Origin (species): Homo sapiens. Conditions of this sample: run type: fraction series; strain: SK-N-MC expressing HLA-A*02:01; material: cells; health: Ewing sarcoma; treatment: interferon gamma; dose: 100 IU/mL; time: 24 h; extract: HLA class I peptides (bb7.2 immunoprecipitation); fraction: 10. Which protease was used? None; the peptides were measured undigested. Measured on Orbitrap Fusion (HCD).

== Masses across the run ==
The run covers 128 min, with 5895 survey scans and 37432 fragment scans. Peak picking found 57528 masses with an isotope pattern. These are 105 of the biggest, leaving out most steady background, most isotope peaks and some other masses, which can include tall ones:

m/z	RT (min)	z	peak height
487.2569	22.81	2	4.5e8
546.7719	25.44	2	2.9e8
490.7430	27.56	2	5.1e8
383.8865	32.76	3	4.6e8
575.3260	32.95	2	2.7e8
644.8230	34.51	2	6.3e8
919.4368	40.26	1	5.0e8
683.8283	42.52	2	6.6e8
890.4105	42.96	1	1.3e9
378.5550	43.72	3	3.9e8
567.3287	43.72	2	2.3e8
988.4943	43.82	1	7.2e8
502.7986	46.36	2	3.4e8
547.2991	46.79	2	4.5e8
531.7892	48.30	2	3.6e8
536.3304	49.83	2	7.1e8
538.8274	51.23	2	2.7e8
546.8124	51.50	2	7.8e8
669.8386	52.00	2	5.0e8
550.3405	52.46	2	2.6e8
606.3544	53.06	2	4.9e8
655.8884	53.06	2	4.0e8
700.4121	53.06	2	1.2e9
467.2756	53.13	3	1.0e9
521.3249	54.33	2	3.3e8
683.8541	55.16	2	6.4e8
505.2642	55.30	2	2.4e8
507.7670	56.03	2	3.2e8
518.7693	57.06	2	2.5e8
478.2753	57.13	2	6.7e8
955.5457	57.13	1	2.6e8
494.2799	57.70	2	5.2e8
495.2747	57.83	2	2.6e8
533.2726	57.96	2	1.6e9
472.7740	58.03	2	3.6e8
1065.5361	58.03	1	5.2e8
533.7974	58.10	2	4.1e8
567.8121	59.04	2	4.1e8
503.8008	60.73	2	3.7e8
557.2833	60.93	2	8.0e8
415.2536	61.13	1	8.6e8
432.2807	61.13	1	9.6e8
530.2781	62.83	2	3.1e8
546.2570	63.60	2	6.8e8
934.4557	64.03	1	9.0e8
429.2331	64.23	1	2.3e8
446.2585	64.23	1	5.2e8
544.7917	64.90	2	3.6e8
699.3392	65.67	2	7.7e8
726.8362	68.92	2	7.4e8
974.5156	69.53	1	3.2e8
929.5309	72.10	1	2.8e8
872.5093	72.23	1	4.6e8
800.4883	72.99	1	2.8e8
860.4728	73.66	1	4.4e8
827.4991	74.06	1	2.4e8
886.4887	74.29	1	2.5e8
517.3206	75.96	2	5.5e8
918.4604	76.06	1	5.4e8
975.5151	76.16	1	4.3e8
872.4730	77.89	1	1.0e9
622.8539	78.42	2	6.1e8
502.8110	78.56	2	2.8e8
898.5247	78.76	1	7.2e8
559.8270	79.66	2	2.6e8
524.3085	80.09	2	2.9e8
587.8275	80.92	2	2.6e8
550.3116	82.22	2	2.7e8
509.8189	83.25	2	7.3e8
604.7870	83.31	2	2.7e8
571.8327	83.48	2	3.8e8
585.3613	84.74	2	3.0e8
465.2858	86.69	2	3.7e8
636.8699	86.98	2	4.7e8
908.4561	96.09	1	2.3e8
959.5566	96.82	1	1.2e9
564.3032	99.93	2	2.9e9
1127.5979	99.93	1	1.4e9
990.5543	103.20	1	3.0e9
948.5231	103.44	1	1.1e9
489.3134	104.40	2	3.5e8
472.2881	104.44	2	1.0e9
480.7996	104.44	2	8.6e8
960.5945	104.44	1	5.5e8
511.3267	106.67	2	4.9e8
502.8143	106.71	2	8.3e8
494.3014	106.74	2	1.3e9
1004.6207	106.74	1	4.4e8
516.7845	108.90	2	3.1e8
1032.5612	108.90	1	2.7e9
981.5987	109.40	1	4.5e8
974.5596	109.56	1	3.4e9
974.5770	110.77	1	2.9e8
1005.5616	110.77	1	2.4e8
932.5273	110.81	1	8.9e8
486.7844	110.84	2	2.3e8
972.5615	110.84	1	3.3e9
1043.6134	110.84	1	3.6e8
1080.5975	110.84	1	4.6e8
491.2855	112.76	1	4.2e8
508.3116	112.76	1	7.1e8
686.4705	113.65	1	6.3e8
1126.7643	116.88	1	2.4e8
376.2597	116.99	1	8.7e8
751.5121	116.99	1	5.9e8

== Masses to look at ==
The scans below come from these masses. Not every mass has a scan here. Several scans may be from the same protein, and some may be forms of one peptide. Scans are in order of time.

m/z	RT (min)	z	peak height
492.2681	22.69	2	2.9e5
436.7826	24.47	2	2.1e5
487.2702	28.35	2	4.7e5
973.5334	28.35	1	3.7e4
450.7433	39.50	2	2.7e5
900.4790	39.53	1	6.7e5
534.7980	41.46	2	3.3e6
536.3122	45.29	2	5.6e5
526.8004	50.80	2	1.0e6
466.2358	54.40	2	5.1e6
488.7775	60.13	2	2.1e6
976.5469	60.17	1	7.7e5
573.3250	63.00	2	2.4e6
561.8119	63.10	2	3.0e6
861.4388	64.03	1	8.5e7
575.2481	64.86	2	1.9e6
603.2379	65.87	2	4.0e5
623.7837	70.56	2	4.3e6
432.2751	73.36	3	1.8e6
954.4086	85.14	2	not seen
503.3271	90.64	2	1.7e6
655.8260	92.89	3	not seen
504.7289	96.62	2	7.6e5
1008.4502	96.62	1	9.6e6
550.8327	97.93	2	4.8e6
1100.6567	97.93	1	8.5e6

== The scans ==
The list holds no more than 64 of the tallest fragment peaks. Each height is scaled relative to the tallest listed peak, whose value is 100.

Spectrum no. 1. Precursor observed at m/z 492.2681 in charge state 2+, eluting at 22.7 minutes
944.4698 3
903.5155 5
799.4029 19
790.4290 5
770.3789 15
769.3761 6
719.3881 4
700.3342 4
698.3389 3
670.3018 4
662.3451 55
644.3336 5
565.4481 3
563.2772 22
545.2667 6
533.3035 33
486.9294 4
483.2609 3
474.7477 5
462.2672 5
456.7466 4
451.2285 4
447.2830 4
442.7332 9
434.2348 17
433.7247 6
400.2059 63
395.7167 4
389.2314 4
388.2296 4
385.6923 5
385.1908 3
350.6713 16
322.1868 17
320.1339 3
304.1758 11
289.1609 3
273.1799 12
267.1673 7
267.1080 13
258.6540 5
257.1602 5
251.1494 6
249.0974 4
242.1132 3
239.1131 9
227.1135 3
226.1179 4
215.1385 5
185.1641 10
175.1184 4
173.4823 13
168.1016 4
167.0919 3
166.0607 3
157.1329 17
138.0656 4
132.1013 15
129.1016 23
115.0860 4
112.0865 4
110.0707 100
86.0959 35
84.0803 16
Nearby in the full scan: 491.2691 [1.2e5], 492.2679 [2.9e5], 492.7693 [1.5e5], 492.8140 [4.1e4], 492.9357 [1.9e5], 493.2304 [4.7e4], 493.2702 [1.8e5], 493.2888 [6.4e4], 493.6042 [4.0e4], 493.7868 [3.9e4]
Match: ALHEATSRV
Probability correct: 0.99
From: M-phase phosphoprotein 9 (MPHOSPH9, Q99550)
Interpreted peaks: 110.0707: imm(H); 400.2059: y7^2; 662.3451: y6; 86.0959: imm(L/I); 533.3035: y5; 799.4029: y7; 322.1868: b3; 157.1329: a2; 267.1080: HE internal; 304.1758: b3-H2O; 239.1131: HE-CO internal; 251.1494: LH internal; 433.7247: b8^2; 462.2672: y4; 644.3336: y6-H2O; 257.1602: y2-NH3; 451.2285: b4; 456.7466: y8^2; 249.0974: HE-H2O internal; 112.0865: imm(R-NH3); 226.1179: b4^2; 483.2609: precursor-H2O^2

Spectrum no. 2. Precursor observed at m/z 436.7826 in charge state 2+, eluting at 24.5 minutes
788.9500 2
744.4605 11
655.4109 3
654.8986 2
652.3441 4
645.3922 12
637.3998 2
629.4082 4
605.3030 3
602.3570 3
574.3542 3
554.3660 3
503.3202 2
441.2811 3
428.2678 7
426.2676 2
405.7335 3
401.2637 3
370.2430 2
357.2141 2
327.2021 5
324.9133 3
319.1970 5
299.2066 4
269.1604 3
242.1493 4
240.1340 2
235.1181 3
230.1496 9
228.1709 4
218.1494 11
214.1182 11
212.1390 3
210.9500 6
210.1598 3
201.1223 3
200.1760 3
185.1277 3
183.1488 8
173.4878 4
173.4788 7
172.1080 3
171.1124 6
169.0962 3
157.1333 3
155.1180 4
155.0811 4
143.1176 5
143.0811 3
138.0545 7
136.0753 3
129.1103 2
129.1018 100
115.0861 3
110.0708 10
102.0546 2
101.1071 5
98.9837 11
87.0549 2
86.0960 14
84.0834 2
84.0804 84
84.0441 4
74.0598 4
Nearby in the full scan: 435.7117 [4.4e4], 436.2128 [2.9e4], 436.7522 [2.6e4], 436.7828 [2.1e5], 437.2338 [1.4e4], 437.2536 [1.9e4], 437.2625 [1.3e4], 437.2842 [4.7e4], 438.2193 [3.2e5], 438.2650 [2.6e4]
Match: KVAAALTKA
Probability correct: 0.99
From: Hemoglobin subunit alpha (HBA, P01966, Bos taurus) (or a close relative), a common contaminant
Interpreted peaks: 84.0804: imm(K-NH3); 86.0960: imm(L/I); 645.3922: y7; 218.1494: y2; 744.4605: y8; 214.1182: AAA internal; 428.2678: precursor-NH3^2; 101.1071: a1; 327.2021: AAAL internal; 319.1970: y3; 74.0598: imm(T); 299.2066: b3; 228.1709: b2; 242.1493: VAA internal; 655.4109: b7; 210.1598: b2-H2O; 201.1223: y2-NH3; 554.3660: b6; 574.3542: y6; 212.1390: b5-H2O^2; 200.1760: a2; 441.2811: b5; 503.3202: y5; 637.3998: b7-H2O; 357.2141: AALT internal; 370.2430: b4

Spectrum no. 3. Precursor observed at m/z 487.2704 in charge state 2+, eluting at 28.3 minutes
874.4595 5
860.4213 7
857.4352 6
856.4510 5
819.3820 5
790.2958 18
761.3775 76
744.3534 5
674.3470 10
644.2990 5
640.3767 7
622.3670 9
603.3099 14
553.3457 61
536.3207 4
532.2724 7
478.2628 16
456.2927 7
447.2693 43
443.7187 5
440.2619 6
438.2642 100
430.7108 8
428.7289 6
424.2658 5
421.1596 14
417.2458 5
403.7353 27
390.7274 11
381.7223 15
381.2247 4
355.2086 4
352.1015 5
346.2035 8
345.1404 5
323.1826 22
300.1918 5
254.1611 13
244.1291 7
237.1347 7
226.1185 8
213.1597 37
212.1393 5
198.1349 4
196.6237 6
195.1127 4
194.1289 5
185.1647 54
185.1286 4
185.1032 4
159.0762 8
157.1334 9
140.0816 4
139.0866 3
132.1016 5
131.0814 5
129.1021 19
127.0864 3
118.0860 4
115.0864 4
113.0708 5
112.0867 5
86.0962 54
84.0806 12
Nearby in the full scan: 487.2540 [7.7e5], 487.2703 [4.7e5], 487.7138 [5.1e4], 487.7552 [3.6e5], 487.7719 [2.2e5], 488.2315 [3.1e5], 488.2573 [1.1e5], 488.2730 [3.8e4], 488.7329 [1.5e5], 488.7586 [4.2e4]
Match: VLSAADKGNV
Probability correct: 0.99
From: Hemoglobin subunit alpha (HBA, P01966, Bos taurus) (or a close relative), a common contaminant
Interpreted peaks: 761.3775: y8; 185.1647: a2; 86.0962: imm(L/I); 213.1597: b2; 478.2628: precursor-H2O^2; 603.3099: y6; 84.0806: imm(K-NH3); 674.3470: y7; 532.2724: y5; 857.4352: y9-NH3; 428.7289: b9^2; 345.1404: SAAD internal; 744.3534: y8-NH3; 417.2458: y4; 874.4595: y9; 856.4510: b9; 300.1918: b3; 118.0860: y1

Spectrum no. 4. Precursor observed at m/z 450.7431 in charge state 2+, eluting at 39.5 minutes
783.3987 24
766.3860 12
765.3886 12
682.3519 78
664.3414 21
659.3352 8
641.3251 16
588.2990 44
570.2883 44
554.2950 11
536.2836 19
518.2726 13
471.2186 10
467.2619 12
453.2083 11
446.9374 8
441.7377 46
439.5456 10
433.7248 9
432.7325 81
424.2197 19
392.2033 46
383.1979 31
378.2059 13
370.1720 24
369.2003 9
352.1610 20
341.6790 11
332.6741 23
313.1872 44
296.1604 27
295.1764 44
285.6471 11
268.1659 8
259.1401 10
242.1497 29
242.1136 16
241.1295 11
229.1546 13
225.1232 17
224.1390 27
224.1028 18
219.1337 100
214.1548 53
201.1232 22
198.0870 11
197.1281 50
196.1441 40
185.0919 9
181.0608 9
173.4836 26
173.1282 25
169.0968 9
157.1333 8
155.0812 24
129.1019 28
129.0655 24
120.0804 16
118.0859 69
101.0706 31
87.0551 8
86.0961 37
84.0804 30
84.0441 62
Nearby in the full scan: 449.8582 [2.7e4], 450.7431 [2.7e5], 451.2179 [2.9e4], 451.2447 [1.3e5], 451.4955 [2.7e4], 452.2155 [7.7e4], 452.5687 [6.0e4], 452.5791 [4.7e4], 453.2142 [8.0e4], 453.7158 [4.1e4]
Match: QIAPGSQTV
Probability correct: 0.99
From: Peptidyl-tRNA hydrolase 2, mitochondrial (PTRH2, Q9Y3E5)
Interpreted peaks: 219.1337: y2; 682.3519: b7; 118.0859: y1; 84.0441: imm(Q-NH3); 214.1548: a2; 441.7377: precursor-H2O^2; 588.2990: y6; 570.2883: y6-H2O; 313.1872: b3; 295.1764: b3-H2O; 86.0961: imm(L/I); 101.0706: a1; 242.1497: b2; 296.1604: b3-NH3; 224.1390: b2-H2O; 783.3987: b8; 155.0812: PG internal; 370.1720: PGSQ internal; 201.1232: y2-H2O; 664.3414: b7-H2O; 536.2836: b6-H2O; 224.1028: PGS-H2O internal; 225.1232: b2-NH3; 641.3251: y7-H2O; 242.1136: PGS internal; 467.2619: b5; 765.3886: b8-H2O; 554.2950: b6; 471.2186: PGSQT internal; 169.0968: AP internal; 659.3352: y7

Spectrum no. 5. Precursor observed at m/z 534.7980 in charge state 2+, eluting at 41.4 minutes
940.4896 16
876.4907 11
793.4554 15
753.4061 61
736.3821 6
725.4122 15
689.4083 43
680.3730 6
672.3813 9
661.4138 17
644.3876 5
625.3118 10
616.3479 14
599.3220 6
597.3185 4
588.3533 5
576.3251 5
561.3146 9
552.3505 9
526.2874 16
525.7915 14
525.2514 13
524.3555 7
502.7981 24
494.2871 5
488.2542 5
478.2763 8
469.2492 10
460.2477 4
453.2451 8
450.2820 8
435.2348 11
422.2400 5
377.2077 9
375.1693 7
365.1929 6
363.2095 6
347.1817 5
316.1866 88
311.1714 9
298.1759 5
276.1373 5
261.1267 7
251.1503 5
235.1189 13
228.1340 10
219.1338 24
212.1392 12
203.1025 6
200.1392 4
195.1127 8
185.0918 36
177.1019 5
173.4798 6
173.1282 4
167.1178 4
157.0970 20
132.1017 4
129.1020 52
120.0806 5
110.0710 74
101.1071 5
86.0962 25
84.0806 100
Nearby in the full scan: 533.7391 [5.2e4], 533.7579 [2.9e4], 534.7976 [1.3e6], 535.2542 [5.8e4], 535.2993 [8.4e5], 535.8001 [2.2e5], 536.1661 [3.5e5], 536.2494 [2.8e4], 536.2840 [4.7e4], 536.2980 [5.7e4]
Match: KM(ox)LNIHPSL
Probability correct: 0.99
From: Trifunctional purine biosynthetic protein adenosine-3 (GART, P22102)
Interpreted peaks: 84.0806: imm(K-NH3); 316.1866: y3; 110.0710: imm(H); 753.4061: b6; 689.4083: b6-CH4SO; 185.0918: PS internal; 86.0962: imm(L/I); 502.7981: precursor-CH4SO^2; 219.1338: y2; 157.0970: PS-CO internal; 940.4896: y8; 526.2874: precursor-NH3^2; 725.4122: a6; 793.4554: y7; 616.3479: b5; 525.7915: precursor-H2O^2; 235.1189: HP internal; 212.1392: b2-CH4SO; 435.2348: y4-H2O; 876.4907: y8-CH4SO; 469.2492: b8^2; 228.1340: LN internal; 552.3505: b5-CH4SO; 377.2077: b6^2; 478.2763: LNIH internal; 453.2451: y4; 261.1267: M(ox)L internal; 375.1693: M(ox)LN internal; 680.3730: y6; 736.3821: b6-NH3; 599.3220: b5-NH3; 365.1929: NIH internal; 588.3533: a5; 101.1071: a1; 488.2542: M(ox)LNI internal; 251.1503: IH internal; 276.1373: b2; 298.1759: y3-H2O; 460.2477: b8-H2O^2; 200.1392: LN-CO internal; 132.1017: y1

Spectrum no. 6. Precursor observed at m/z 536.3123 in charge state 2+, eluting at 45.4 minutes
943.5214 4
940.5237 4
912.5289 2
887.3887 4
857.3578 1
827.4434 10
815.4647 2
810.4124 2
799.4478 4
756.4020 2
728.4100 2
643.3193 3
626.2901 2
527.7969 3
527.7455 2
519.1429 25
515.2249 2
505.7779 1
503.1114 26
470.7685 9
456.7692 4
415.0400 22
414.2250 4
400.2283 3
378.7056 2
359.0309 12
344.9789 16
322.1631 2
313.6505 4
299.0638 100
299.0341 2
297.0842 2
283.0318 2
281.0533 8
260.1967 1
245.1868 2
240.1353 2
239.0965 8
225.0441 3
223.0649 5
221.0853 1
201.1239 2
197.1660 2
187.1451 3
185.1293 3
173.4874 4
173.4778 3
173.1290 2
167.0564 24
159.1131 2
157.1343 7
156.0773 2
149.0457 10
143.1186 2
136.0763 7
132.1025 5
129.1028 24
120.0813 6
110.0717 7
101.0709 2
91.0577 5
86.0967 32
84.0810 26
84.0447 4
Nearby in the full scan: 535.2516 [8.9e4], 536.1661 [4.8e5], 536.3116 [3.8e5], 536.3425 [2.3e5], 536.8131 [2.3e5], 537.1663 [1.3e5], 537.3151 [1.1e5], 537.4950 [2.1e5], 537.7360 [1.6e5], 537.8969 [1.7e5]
Match: KQDRDIALL
Probability correct: 0.99
From: Cohesin subunit SA-1 (STAG1, Q8WVM7)
Interpreted peaks: 86.0967: imm(L/I); 84.0810: imm(K-NH3); 827.4434: b7; 470.7685: b8^2; 132.1025: y1; 799.4478: a7; 943.5214: y8; 414.2250: b7^2; 84.0447: imm(Q-NH3); 313.6505: b5-NH3^2; 940.5237: b8; 643.3193: b5; 527.7969: precursor-NH3^2; 322.1631: b5^2; 728.4100: a6; 240.1353: b2-NH3; 815.4647: y7; 245.1868: y2; 810.4124: b7-NH3; 101.0709: imm(Q); 756.4020: b6; 626.2901: b5-NH3; 378.7056: b6^2; 912.5289: a8

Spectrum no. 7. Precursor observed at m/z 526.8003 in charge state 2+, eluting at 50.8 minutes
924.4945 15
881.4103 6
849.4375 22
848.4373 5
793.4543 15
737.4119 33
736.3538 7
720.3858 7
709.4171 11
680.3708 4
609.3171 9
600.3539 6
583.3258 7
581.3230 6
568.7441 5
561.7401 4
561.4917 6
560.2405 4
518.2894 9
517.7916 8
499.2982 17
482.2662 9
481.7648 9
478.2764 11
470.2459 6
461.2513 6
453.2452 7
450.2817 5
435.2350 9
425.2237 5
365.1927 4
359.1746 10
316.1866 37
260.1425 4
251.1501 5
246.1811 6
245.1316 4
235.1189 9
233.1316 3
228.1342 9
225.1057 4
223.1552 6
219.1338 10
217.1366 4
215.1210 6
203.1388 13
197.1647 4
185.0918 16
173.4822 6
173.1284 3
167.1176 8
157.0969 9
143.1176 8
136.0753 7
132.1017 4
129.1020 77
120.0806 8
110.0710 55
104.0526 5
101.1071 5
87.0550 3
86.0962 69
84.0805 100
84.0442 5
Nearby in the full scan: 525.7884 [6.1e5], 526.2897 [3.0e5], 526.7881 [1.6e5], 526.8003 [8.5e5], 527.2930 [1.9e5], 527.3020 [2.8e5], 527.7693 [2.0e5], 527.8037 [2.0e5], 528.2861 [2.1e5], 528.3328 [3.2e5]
Relative to scan 5, this peptide measures about 16.00 Da lighter. The peaks in common include that scan's y1, y2, y3, y4, y6 and y7. Moved by the same mass, divided by the ion's charge: scan 5's b2 to 260.1425, b5 to 600.3539, b6 to 737.4119, b8^2 to 461.2513, y8 to 924.4945.
Match: KMLNIHPSL
Probability correct: 0.99
From: Trifunctional purine biosynthetic protein adenosine-3 (GART, P22102)
Interpreted peaks: 84.0805: imm(K-NH3); 86.0962: imm(L/I); 110.0710: imm(H); 316.1866: y3; 737.4119: b6; 924.4945: y8; 793.4543: y7; 709.4171: a6; 478.2764: LNIH internal; 359.1746: MLN internal; 219.1338: y2; 435.2350: y4-H2O; 518.2894: precursor-NH3^2; 517.7916: precursor-H2O^2; 720.3858: b6-NH3; 453.2452: y4; 583.3258: b5-NH3; 600.3539: b5; 461.2513: b8^2; 470.2459: b4-NH3; 104.0526: imm(M); 101.1071: a1; 365.1927: NIH internal; 132.1017: y1; 260.1425: b2; 680.3708: y6; 87.0550: imm(N)

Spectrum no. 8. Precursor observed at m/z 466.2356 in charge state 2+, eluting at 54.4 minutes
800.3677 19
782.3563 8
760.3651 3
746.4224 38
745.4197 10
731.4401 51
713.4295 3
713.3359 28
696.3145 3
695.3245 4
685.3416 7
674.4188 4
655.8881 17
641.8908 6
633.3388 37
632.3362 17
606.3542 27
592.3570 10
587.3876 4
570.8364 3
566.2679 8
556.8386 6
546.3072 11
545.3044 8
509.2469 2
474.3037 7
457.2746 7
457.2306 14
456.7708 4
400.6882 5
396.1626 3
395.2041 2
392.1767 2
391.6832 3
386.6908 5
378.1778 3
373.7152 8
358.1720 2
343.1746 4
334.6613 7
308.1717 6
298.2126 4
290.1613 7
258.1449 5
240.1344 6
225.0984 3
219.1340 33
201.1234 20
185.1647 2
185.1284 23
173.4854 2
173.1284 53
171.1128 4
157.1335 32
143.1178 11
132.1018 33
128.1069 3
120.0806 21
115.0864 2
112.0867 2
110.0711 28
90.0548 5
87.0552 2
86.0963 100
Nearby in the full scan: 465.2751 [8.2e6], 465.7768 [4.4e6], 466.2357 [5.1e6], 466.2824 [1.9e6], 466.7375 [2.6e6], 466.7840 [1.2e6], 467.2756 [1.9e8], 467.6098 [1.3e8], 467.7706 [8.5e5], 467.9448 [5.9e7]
Match: GLHSNGFSL
Probability correct: 0.99
From: Trifunctional purine biosynthetic protein adenosine-3 (GART, P22102)
Interpreted peaks: 86.0963: imm(L/I); 219.1340: y2; 132.1018: y1; 110.0711: imm(H); 713.3359: b7; 120.0806: imm(F); 201.1234: y2-H2O; 800.3677: b8; 457.2306: precursor-H2O^2; 143.1178: a2; 782.3563: b8-H2O; 566.2679: b6; 290.1613: b3-H2O; 685.3416: a7; 308.1717: b3; 400.6882: b8^2; 171.1128: b2; 695.3245: b7-H2O; 225.0984: HS internal; 396.1626: HSNG internal; 391.6832: b8-H2O^2; 696.3145: b7-NH3; 87.0552: imm(N); 392.1767: b8-NH3^2; 509.2469: b5; 395.2041: b4
Probable second peptide in the scan: ALLSGLREA (2+), giving 90.0548: y1; 185.1284: b2; 298.2126: b3; 545.3044: y5; 632.3362: y6; 745.4197: y7

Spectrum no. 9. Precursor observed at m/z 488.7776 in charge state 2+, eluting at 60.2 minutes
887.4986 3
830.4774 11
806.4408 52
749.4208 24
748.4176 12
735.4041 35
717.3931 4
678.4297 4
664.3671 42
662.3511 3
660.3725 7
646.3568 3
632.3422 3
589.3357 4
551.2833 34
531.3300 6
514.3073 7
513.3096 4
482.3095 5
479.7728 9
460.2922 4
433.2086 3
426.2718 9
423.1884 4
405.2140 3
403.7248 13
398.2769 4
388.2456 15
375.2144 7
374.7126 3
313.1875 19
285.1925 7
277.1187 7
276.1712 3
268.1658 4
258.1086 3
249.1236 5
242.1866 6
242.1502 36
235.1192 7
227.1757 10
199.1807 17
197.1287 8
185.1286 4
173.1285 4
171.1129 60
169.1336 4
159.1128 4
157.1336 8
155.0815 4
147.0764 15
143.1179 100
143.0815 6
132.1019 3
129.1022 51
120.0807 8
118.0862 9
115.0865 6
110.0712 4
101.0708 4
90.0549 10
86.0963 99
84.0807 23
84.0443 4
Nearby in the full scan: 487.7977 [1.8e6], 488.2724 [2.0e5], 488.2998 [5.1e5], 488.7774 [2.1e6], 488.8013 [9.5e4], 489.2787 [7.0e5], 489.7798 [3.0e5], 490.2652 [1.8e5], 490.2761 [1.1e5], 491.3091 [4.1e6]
Match: GLAAIKFEGA
Probability correct: 0.99
From: Trifunctional purine biosynthetic protein adenosine-3 (GART, P22102)
Interpreted peaks: 143.1179: a2; 86.0963: imm(L/I); 171.1129: b2; 806.4408: y8; 664.3671: y6; 242.1502: b3; 735.4041: y7; 551.2833: y5; 84.0807: imm(K-NH3); 313.1875: b4; 147.0764: y2; 403.7248: y8^2; 830.4774: b8; 90.0549: y1; 479.7728: precursor-H2O^2; 426.2718: b5; 157.1336: LA-CO internal; 120.0807: imm(F); 277.1187: FE internal; 285.1925: a4; 115.0865: AA-CO internal; 242.1866: IK internal; 143.0815: AA internal; 249.1236: FE-CO internal; 185.1286: LA internal; 423.1884: y4; 84.0443: imm(E-H2O); 398.2769: a5; 717.3931: y7-H2O; 460.2922: AIKF internal; 405.2140: KFE internal; 646.3568: y6-H2O; 887.4986: b9; 258.1086: y3-H2O; 276.1712: KF internal

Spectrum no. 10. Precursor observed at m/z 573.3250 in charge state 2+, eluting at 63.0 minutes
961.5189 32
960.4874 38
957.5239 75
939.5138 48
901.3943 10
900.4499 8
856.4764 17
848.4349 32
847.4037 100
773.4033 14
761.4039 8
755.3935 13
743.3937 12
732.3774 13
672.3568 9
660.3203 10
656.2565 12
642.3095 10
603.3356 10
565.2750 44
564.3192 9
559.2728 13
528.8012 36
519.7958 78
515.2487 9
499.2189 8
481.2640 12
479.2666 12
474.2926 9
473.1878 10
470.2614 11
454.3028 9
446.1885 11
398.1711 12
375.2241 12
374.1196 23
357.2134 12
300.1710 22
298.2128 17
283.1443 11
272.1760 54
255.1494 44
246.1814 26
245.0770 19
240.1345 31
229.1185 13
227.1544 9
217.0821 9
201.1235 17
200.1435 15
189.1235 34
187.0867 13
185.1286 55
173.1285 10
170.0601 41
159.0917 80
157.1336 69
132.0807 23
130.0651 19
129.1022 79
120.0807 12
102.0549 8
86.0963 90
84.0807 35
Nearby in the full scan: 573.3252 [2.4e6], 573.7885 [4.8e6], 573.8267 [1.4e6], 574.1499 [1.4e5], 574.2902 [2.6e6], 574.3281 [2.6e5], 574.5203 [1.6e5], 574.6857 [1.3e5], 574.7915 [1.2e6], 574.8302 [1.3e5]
Match: ALLSDKDLTVA
Probability correct: 0.99
From: Protein phosphatase 1L (PPM1L, Q5SGD2)
Interpreted peaks: 86.0963: imm(L/I); 519.7958: b10-H2O^2; 957.5239: b9; 157.1336: a2; 185.1286: b2; 939.5138: b9-H2O; 528.8012: b10^2; 84.0807: imm(K-NH3); 189.1235: y2; 848.4349: y8; 961.5189: y9; 856.4764: b8; 298.2128: b3; 479.2666: b9^2; 743.3937: b7; 357.2134: KDL internal; 481.2640: y9^2; 470.2614: b9-H2O^2; 446.1885: SDKD internal; 564.3192: precursor-H2O^2; 761.4039: y7
Probable second peptide in the scan: WLDEEVEKV (2+), giving 246.1814: y2; 300.1710: b2; 375.2241: y3; 474.2926: y4; 603.3356: y5; 732.3774: y6; 847.4037: y7; 901.3943: b7; 960.4874: y8

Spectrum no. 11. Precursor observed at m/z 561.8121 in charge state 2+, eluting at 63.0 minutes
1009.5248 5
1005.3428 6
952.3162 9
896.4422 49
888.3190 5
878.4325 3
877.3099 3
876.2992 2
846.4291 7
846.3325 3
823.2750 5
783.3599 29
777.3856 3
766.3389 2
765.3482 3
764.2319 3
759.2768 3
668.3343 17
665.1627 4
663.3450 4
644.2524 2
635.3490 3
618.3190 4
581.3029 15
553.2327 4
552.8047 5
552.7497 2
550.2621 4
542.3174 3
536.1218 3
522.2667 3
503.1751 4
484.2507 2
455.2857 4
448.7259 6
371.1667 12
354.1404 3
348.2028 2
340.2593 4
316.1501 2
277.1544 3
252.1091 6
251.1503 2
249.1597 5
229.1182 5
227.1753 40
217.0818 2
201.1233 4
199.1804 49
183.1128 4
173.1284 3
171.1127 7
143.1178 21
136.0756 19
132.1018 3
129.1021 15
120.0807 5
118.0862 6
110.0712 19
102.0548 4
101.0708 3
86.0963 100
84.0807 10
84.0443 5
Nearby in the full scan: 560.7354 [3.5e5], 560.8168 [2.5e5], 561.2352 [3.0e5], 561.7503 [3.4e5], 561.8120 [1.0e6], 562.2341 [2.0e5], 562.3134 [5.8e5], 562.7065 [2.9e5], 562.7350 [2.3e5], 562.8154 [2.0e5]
Match: LLIDSPLHNT
Probability correct: 0.99
From: E1A-binding protein p400 (EP400, Q96L91)
Interpreted peaks: 86.0963: imm(L/I); 199.1804: a2; 896.4422: y8; 227.1753: b2; 783.3599: y7; 110.0712: imm(H); 668.3343: y6; 581.3029: y5; 371.1667: y3; 252.1091: HN internal; 448.7259: y8^2; 229.1182: ID internal; 1009.5248: y9; 552.8047: precursor-H2O^2; 102.0548: y1-H2O; 201.1233: ID-CO internal; 455.2857: b4; 340.2593: b3; 765.3482: y7-H2O; 878.4325: y8-H2O; 354.1404: y3-NH3; 542.3174: b5; 251.1503: LH internal; 348.2028: PLH internal; 316.1501: IDS internal; 766.3389: y7-NH3; 484.2507: y4; 217.0818: y2-NH3

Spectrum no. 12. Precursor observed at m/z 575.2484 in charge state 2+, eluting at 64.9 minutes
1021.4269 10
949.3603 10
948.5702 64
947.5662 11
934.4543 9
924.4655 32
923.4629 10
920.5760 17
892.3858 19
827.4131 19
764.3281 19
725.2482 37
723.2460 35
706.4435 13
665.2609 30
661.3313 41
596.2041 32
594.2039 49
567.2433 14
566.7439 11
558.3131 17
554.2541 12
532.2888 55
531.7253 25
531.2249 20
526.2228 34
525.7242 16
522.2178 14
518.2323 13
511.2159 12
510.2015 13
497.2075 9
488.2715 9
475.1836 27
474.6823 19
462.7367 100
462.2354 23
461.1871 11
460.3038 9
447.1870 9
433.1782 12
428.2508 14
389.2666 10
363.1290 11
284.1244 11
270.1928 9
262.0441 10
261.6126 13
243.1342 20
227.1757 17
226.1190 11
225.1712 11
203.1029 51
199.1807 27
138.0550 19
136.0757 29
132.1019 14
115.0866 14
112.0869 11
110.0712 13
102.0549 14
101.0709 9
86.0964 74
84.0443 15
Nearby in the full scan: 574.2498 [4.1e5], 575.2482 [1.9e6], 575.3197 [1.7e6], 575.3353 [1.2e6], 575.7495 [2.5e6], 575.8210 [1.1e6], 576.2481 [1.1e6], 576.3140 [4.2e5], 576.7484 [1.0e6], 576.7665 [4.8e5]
Match: no reliable match

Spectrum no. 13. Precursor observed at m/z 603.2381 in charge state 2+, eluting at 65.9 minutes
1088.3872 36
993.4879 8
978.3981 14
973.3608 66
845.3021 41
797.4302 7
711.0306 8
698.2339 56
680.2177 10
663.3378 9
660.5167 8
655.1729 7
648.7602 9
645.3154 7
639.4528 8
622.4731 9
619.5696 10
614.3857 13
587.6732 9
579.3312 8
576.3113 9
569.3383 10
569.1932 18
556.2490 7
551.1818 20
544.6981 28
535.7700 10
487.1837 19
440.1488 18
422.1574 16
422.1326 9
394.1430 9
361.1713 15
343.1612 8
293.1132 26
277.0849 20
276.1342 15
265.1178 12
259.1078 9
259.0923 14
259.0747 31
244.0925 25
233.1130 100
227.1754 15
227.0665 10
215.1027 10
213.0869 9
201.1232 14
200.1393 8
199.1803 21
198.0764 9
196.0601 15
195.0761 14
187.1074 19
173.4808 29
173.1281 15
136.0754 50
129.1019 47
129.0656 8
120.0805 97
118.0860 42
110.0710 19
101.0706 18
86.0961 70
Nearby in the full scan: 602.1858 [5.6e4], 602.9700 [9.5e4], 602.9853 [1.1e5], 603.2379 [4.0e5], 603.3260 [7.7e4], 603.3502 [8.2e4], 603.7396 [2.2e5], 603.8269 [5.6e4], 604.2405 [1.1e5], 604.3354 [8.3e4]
Match: EM(ox)YEEFQDV
Probability correct: 0.99
From: Exosome RNA helicase MTR4 (MTREX, P42285)
Interpreted peaks: 233.1130: y2; 120.0805: imm(F); 973.3608: b7; 698.2339: b5; 136.0754: imm(Y); 118.0860: y1; 845.3021: b6; 1088.3872: b8; 259.0747: b2-H2O; 293.1132: YE internal; 244.0925: QD internal; 277.0849: b2; 551.1818: b4-H2O; 101.0706: imm(Q); 440.1488: b3; 569.1932: b4; 422.1574: YEE internal; 361.1713: y3; 276.1342: FQ internal; 259.0923: EE internal; 265.1178: YE-CO internal; 215.1027: y2-H2O; 680.2177: b5-H2O; 213.0869: b2-CH4SO; 343.1612: y3-H2O

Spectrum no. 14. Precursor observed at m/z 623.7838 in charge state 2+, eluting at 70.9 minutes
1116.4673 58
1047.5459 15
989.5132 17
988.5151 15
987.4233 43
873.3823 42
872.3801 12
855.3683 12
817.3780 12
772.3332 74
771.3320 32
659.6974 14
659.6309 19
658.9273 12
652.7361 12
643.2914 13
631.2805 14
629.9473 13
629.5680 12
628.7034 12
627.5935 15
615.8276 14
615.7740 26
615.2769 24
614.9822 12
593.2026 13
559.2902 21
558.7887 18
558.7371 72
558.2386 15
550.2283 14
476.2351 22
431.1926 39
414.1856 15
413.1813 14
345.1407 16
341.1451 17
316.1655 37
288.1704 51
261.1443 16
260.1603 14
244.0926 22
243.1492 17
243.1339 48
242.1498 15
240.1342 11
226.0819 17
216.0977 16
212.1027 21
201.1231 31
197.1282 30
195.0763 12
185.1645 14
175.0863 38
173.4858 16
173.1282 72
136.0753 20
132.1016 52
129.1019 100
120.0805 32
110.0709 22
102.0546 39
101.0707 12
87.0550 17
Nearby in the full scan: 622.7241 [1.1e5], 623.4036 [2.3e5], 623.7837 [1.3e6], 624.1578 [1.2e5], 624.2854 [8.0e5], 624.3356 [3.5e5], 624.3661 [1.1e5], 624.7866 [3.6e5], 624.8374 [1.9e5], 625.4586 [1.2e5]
Match: not identified

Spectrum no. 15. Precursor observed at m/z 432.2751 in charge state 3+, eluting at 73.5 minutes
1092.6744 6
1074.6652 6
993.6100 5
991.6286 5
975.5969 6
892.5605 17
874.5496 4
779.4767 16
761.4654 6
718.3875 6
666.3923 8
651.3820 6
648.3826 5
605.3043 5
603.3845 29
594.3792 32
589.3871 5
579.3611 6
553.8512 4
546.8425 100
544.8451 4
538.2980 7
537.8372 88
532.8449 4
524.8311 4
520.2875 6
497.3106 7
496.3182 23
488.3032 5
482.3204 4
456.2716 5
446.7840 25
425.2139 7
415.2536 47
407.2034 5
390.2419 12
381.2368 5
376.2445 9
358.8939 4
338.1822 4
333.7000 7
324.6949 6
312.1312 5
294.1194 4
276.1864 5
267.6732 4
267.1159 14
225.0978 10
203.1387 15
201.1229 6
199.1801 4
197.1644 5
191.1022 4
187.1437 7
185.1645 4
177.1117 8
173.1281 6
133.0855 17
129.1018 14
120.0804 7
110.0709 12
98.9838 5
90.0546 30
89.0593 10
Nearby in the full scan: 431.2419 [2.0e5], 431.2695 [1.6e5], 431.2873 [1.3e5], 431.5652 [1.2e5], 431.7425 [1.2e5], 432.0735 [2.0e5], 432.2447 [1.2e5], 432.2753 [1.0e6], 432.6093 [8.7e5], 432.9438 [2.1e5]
Match: KLLSHSLLVTLA
Probability correct: 0.99
From: Hemoglobin subunit alpha (HBA, P01966, Bos taurus) (or a close relative), a common contaminant
Interpreted peaks: 546.8425: b10^2; 537.8372: b10-H2O^2; 594.3792: b11-H2O^2; 90.0546: y1; 603.3845: b11^2; 446.7840: b8^2; 496.3182: b9^2; 892.5605: b8; 779.4767: b7; 203.1387: y2; 390.2419: b7^2; 110.0709: imm(H); 225.0978: SH internal; 666.3923: b6; 425.2139: LSHS internal; 333.7000: b6^2; 1092.6744: b10; 173.1281: LS-CO internal; 1074.6652: b10-H2O; 201.1229: LS internal; 579.3611: b5; 761.4654: b7-H2O; 324.6949: b6-H2O^2; 381.2368: b7-H2O^2; 648.3826: b6-H2O; 991.6286: b9; 312.1312: SHS internal; 338.1822: LSH internal; 294.1194: SHS-H2O internal; 874.5496: b8-H2O

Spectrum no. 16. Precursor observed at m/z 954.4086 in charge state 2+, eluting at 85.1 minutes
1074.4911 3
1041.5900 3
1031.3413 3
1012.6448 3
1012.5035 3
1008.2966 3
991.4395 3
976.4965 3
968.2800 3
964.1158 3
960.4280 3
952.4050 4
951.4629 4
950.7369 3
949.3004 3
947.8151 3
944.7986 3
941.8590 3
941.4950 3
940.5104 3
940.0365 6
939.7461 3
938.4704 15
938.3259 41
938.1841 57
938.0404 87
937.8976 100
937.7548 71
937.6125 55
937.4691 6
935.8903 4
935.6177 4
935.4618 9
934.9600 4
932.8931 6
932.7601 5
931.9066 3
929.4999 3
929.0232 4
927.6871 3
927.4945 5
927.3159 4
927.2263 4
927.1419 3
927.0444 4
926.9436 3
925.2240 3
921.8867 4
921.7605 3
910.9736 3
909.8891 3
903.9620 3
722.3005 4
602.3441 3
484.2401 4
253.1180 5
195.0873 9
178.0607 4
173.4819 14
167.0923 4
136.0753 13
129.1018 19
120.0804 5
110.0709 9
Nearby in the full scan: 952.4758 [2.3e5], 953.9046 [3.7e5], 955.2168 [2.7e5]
Match: not identified

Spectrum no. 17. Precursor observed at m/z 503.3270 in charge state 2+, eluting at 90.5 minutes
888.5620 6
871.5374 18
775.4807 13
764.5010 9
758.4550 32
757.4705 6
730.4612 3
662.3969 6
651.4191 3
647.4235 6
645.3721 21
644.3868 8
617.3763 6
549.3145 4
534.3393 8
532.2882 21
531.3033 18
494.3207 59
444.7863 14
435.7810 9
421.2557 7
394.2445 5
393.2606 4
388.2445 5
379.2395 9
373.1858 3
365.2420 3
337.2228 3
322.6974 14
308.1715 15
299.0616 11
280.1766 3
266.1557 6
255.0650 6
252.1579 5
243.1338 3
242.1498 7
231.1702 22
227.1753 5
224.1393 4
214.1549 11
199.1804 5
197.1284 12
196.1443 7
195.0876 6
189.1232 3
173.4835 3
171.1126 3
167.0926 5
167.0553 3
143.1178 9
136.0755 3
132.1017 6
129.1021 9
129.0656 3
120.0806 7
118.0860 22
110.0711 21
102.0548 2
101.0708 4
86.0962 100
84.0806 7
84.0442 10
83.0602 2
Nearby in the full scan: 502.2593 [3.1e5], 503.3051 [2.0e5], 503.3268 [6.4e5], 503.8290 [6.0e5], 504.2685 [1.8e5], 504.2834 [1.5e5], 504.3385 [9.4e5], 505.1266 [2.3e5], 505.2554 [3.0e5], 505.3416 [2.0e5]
Match: QLLGHLLLV
Probability correct: 0.99
From: Adenosine 5'-monophosphoramidase HINT2 (HINT2, Q9BX68)
Interpreted peaks: 86.0962: imm(L/I); 494.3207: precursor-H2O^2; 758.4550: b7-NH3; 231.1702: y2; 118.0860: y1; 110.0711: imm(H); 645.3721: b6-NH3; 532.2882: b5-NH3; 871.5374: b8-NH3; 531.3033: b5-H2O; 308.1715: LGH internal; 444.7863: b8^2; 322.6974: b6-H2O^2; 775.4807: b7; 214.1549: a2; 84.0442: imm(Q-NH3); 435.7810: b8-H2O^2; 143.1178: LG-CO internal; 379.2395: b7-H2O^2; 764.5010: y7; 644.3868: b6-H2O; 421.2557: LLGH internal; 242.1498: b2; 888.5620: b8; 662.3969: b6; 195.0876: GH internal; 757.4705: b7-H2O; 266.1557: b5-H2O^2; 394.2445: b4-H2O; 167.0926: GH-CO internal; 199.1804: LL-CO internal; 388.2445: b7^2; 227.1753: LL internal; 549.3145: b5; 224.1393: b2-H2O; 101.0708: a1; 651.4191: y6; 171.1126: LG internal; 337.2228: b3-H2O

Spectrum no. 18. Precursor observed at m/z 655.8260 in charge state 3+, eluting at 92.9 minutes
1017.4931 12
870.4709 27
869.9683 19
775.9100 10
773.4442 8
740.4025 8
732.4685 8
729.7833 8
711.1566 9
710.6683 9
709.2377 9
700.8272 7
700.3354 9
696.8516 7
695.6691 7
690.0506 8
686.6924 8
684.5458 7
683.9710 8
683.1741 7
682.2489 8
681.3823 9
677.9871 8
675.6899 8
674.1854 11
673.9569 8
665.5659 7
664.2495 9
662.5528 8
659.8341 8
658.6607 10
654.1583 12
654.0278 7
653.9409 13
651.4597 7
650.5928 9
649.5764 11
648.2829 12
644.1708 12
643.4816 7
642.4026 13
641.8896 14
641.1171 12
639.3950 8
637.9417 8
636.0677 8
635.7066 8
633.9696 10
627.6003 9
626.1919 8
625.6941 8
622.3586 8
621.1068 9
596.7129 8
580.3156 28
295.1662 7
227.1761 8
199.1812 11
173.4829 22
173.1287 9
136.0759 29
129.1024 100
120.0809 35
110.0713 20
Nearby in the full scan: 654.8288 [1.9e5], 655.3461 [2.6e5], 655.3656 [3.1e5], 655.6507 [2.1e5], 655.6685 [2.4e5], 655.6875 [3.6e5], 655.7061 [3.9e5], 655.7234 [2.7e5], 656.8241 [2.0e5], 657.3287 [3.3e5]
Match: unknown

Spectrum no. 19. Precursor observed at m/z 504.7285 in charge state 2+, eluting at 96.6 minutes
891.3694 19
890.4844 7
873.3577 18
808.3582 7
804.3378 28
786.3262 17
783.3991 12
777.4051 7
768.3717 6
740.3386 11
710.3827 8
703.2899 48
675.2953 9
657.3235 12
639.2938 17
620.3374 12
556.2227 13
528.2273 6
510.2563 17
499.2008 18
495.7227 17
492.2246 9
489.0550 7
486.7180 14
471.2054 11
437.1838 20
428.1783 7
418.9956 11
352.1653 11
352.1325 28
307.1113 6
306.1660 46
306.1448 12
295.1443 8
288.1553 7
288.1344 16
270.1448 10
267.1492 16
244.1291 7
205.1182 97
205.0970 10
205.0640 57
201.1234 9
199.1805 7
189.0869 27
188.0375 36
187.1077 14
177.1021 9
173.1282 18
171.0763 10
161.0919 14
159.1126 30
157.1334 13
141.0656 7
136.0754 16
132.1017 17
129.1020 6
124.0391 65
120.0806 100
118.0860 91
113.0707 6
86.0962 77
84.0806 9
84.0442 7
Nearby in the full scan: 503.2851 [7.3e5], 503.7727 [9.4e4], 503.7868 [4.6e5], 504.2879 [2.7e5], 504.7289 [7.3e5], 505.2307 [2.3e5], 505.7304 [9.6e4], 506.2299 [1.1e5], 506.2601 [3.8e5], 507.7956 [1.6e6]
Match: GM(ox)FFGFTSV
Probability correct: 0.99
From: Solute carrier family 15 member 3 (SLC15A3, Q8IY34)
Interpreted peaks: 120.0806: imm(F); 205.1182: y2; 118.0860: y1; 205.0640: b2; 703.2899: b6; 306.1660: y3; 804.3378: b7; 352.1325: b3; 189.0869: TS internal; 891.3694: b8; 499.2008: b4; 873.3577: b8-H2O; 786.3262: b7-H2O; 495.7227: precursor-H2O^2; 510.2563: y5; 639.2938: b6-CH4SO; 267.1492: FF-CO internal; 288.1344: b3-CH4SO; 161.0919: TS-CO internal; 187.1077: y2-H2O; 556.2227: b5; 657.3235: y6; 306.1448: GFT internal; 352.1653: FFG internal; 471.2054: a4; 740.3386: b7-CH4SO; 171.0763: TS-H2O internal; 205.0970: FG internal; 675.2953: a6; 177.1021: FG-CO internal; 492.2246: b5-CH4SO; 295.1443: FF internal; 288.1553: y3-H2O; 141.0656: b2-CH4SO; 528.2273: a5

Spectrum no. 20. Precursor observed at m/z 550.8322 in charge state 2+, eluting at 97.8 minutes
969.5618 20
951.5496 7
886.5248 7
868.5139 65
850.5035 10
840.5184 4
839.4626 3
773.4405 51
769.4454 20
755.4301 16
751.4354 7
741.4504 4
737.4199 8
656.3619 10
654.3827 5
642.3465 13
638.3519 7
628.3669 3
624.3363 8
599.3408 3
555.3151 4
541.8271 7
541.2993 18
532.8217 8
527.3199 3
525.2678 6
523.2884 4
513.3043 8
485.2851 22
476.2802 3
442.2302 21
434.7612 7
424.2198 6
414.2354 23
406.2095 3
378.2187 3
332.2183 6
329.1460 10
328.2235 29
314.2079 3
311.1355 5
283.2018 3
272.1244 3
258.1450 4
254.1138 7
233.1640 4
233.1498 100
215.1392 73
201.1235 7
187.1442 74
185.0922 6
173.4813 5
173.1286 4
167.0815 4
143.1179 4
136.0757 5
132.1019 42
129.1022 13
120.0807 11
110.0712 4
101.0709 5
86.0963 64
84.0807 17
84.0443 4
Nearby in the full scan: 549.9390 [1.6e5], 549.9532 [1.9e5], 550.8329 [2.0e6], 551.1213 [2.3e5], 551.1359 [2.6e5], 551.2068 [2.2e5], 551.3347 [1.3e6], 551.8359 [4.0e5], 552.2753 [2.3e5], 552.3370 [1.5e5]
Match: TLLPSSGLVTL
Probability correct: 0.99
From: Nck-associated protein 5 (NCKAP5, O14513)
Interpreted peaks: 233.1498: y2; 187.1442: a2; 215.1392: b2; 868.5139: b9; 86.0963: imm(L/I); 773.4405: y8; 132.1019: y1; 328.2235: b3; 442.2302: PSSGL internal; 769.4454: b8; 969.5618: b10; 541.2993: PSSGLV internal; 755.4301: y8-H2O; 850.5035: b9-H2O; 329.1460: PSSG internal; 656.3619: b7; 886.5248: y9; 638.3519: b7-H2O; 201.1235: VT internal; 254.1138: PSS-H2O internal; 541.8271: precursor-H2O^2; 751.4354: b8-H2O; 951.5496: b10-H2O; 332.2183: y3; 185.0922: PS internal; 258.1450: SGL internal; 741.4504: a8; 173.1286: VT-CO internal; 840.5184: a9; 167.0815: PS-H2O internal; 272.1244: PSS internal; 314.2079: y3-H2O; 628.3669: a7; 599.3408: b6

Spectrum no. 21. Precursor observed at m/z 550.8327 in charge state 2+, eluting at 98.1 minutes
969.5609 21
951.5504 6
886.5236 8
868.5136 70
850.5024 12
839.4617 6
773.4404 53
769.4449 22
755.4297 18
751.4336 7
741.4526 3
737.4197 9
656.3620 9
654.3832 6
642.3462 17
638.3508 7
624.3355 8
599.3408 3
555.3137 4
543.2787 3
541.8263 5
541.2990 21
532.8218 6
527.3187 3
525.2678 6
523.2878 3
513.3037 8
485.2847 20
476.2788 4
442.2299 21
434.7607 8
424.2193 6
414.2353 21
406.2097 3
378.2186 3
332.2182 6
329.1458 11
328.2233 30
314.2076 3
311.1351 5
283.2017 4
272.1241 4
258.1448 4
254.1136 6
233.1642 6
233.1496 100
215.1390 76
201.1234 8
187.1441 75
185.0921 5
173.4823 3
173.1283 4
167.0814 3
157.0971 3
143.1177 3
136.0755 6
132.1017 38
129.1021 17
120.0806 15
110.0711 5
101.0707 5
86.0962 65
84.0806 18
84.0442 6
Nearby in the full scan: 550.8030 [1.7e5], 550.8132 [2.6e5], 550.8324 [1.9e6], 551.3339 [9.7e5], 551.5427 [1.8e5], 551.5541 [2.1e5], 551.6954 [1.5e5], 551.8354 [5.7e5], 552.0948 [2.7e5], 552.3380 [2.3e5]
Same precursor as scan 20 and at about the same time. The peaks in common include that scan's b8, b9, b10, y1, y2, y3, y8 and y9.
Match: TLLPSSGLVTL
Probability correct: 0.99
From: Nck-associated protein 5 (NCKAP5, O14513)
Interpreted peaks: 233.1496: y2; 215.1390: b2; 187.1441: a2; 868.5136: b9; 86.0962: imm(L/I); 773.4404: y8; 132.1017: y1; 328.2233: b3; 769.4449: b8; 442.2299: PSSGL internal; 969.5609: b10; 541.2990: PSSGLV internal; 755.4297: y8-H2O; 850.5024: b9-H2O; 329.1458: PSSG internal; 656.3620: b7; 886.5236: y9; 201.1234: VT internal; 638.3508: b7-H2O; 751.4336: b8-H2O; 254.1136: PSS-H2O internal; 332.2182: y3; 951.5504: b10-H2O; 185.0921: PS internal; 541.8263: precursor-H2O^2; 272.1241: PSS internal; 258.1448: SGL internal; 173.1283: VT-CO internal; 314.2076: y3-H2O; 599.3408: b6; 167.0814: PS-H2O internal; 157.0971: PS-CO internal; 741.4526: a8

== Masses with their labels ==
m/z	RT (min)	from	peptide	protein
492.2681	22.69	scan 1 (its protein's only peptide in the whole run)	ALHEATSRV	MPHOSPH9 (rests on one peptide)
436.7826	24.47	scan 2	KVAAALTKA	HBA of Bos taurus (or a close relative), a contaminant
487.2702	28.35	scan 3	VLSAADKGNV	HBA of Bos taurus (or a close relative), a contaminant
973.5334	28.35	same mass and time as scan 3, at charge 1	VLSAADKGNV	HBA of Bos taurus (or a close relative), a contaminant
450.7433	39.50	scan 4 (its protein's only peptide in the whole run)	QIAPGSQTV	PTRH2 (rests on one peptide)
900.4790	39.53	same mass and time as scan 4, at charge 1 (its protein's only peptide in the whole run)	QIAPGSQTV	PTRH2 (rests on one peptide)
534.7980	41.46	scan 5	KM(ox)LNIHPSL	GART
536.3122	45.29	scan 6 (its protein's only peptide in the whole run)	KQDRDIALL	STAG1 (rests on one peptide)
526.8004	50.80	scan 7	KMLNIHPSL	GART
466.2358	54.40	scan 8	GLHSNGFSL	GART
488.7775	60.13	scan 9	GLAAIKFEGA	GART
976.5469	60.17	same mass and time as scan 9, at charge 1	GLAAIKFEGA	GART
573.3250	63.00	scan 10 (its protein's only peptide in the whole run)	ALLSDKDLTVA	PPM1L (rests on one peptide)
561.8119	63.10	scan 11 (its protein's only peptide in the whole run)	LLIDSPLHNT	EP400 (rests on one peptide)
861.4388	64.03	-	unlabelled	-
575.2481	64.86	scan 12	unlabelled	-
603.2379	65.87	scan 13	EM(ox)YEEFQDV	MTREX
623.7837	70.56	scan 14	unlabelled	-
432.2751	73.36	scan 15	KLLSHSLLVTLA	HBA of Bos taurus (or a close relative), a contaminant
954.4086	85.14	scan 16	unlabelled	-
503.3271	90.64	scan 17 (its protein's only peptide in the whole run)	QLLGHLLLV	HINT2 (rests on one peptide)
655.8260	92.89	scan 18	unlabelled	-
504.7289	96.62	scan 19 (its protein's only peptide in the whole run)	GM(ox)FFGFTSV	SLC15A3 (rests on one peptide)
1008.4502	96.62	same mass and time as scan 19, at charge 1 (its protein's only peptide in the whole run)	GM(ox)FFGFTSV	SLC15A3 (rests on one peptide)
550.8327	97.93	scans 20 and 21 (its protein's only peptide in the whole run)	TLLPSSGLVTL	NCKAP5 (rests on one peptide)
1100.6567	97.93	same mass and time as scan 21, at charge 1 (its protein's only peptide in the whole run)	TLLPSSGLVTL	NCKAP5 (rests on one peptide)

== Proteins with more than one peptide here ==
- Scans 2, 3 and 15: 3 peptides of Hemoglobin subunit alpha (HBA, P01966, Bos taurus), a common contaminant. These scans cover residues 2-11, 62-70 and 100-111 of its 142 residues.
- Scans 5, 7, 8 and 9: 3 peptides of Trifunctional purine biosynthetic protein adenosine-3 (GART, P22102). These scans cover residues 406-415, 618-626 and 910-918 of its 1010 residues.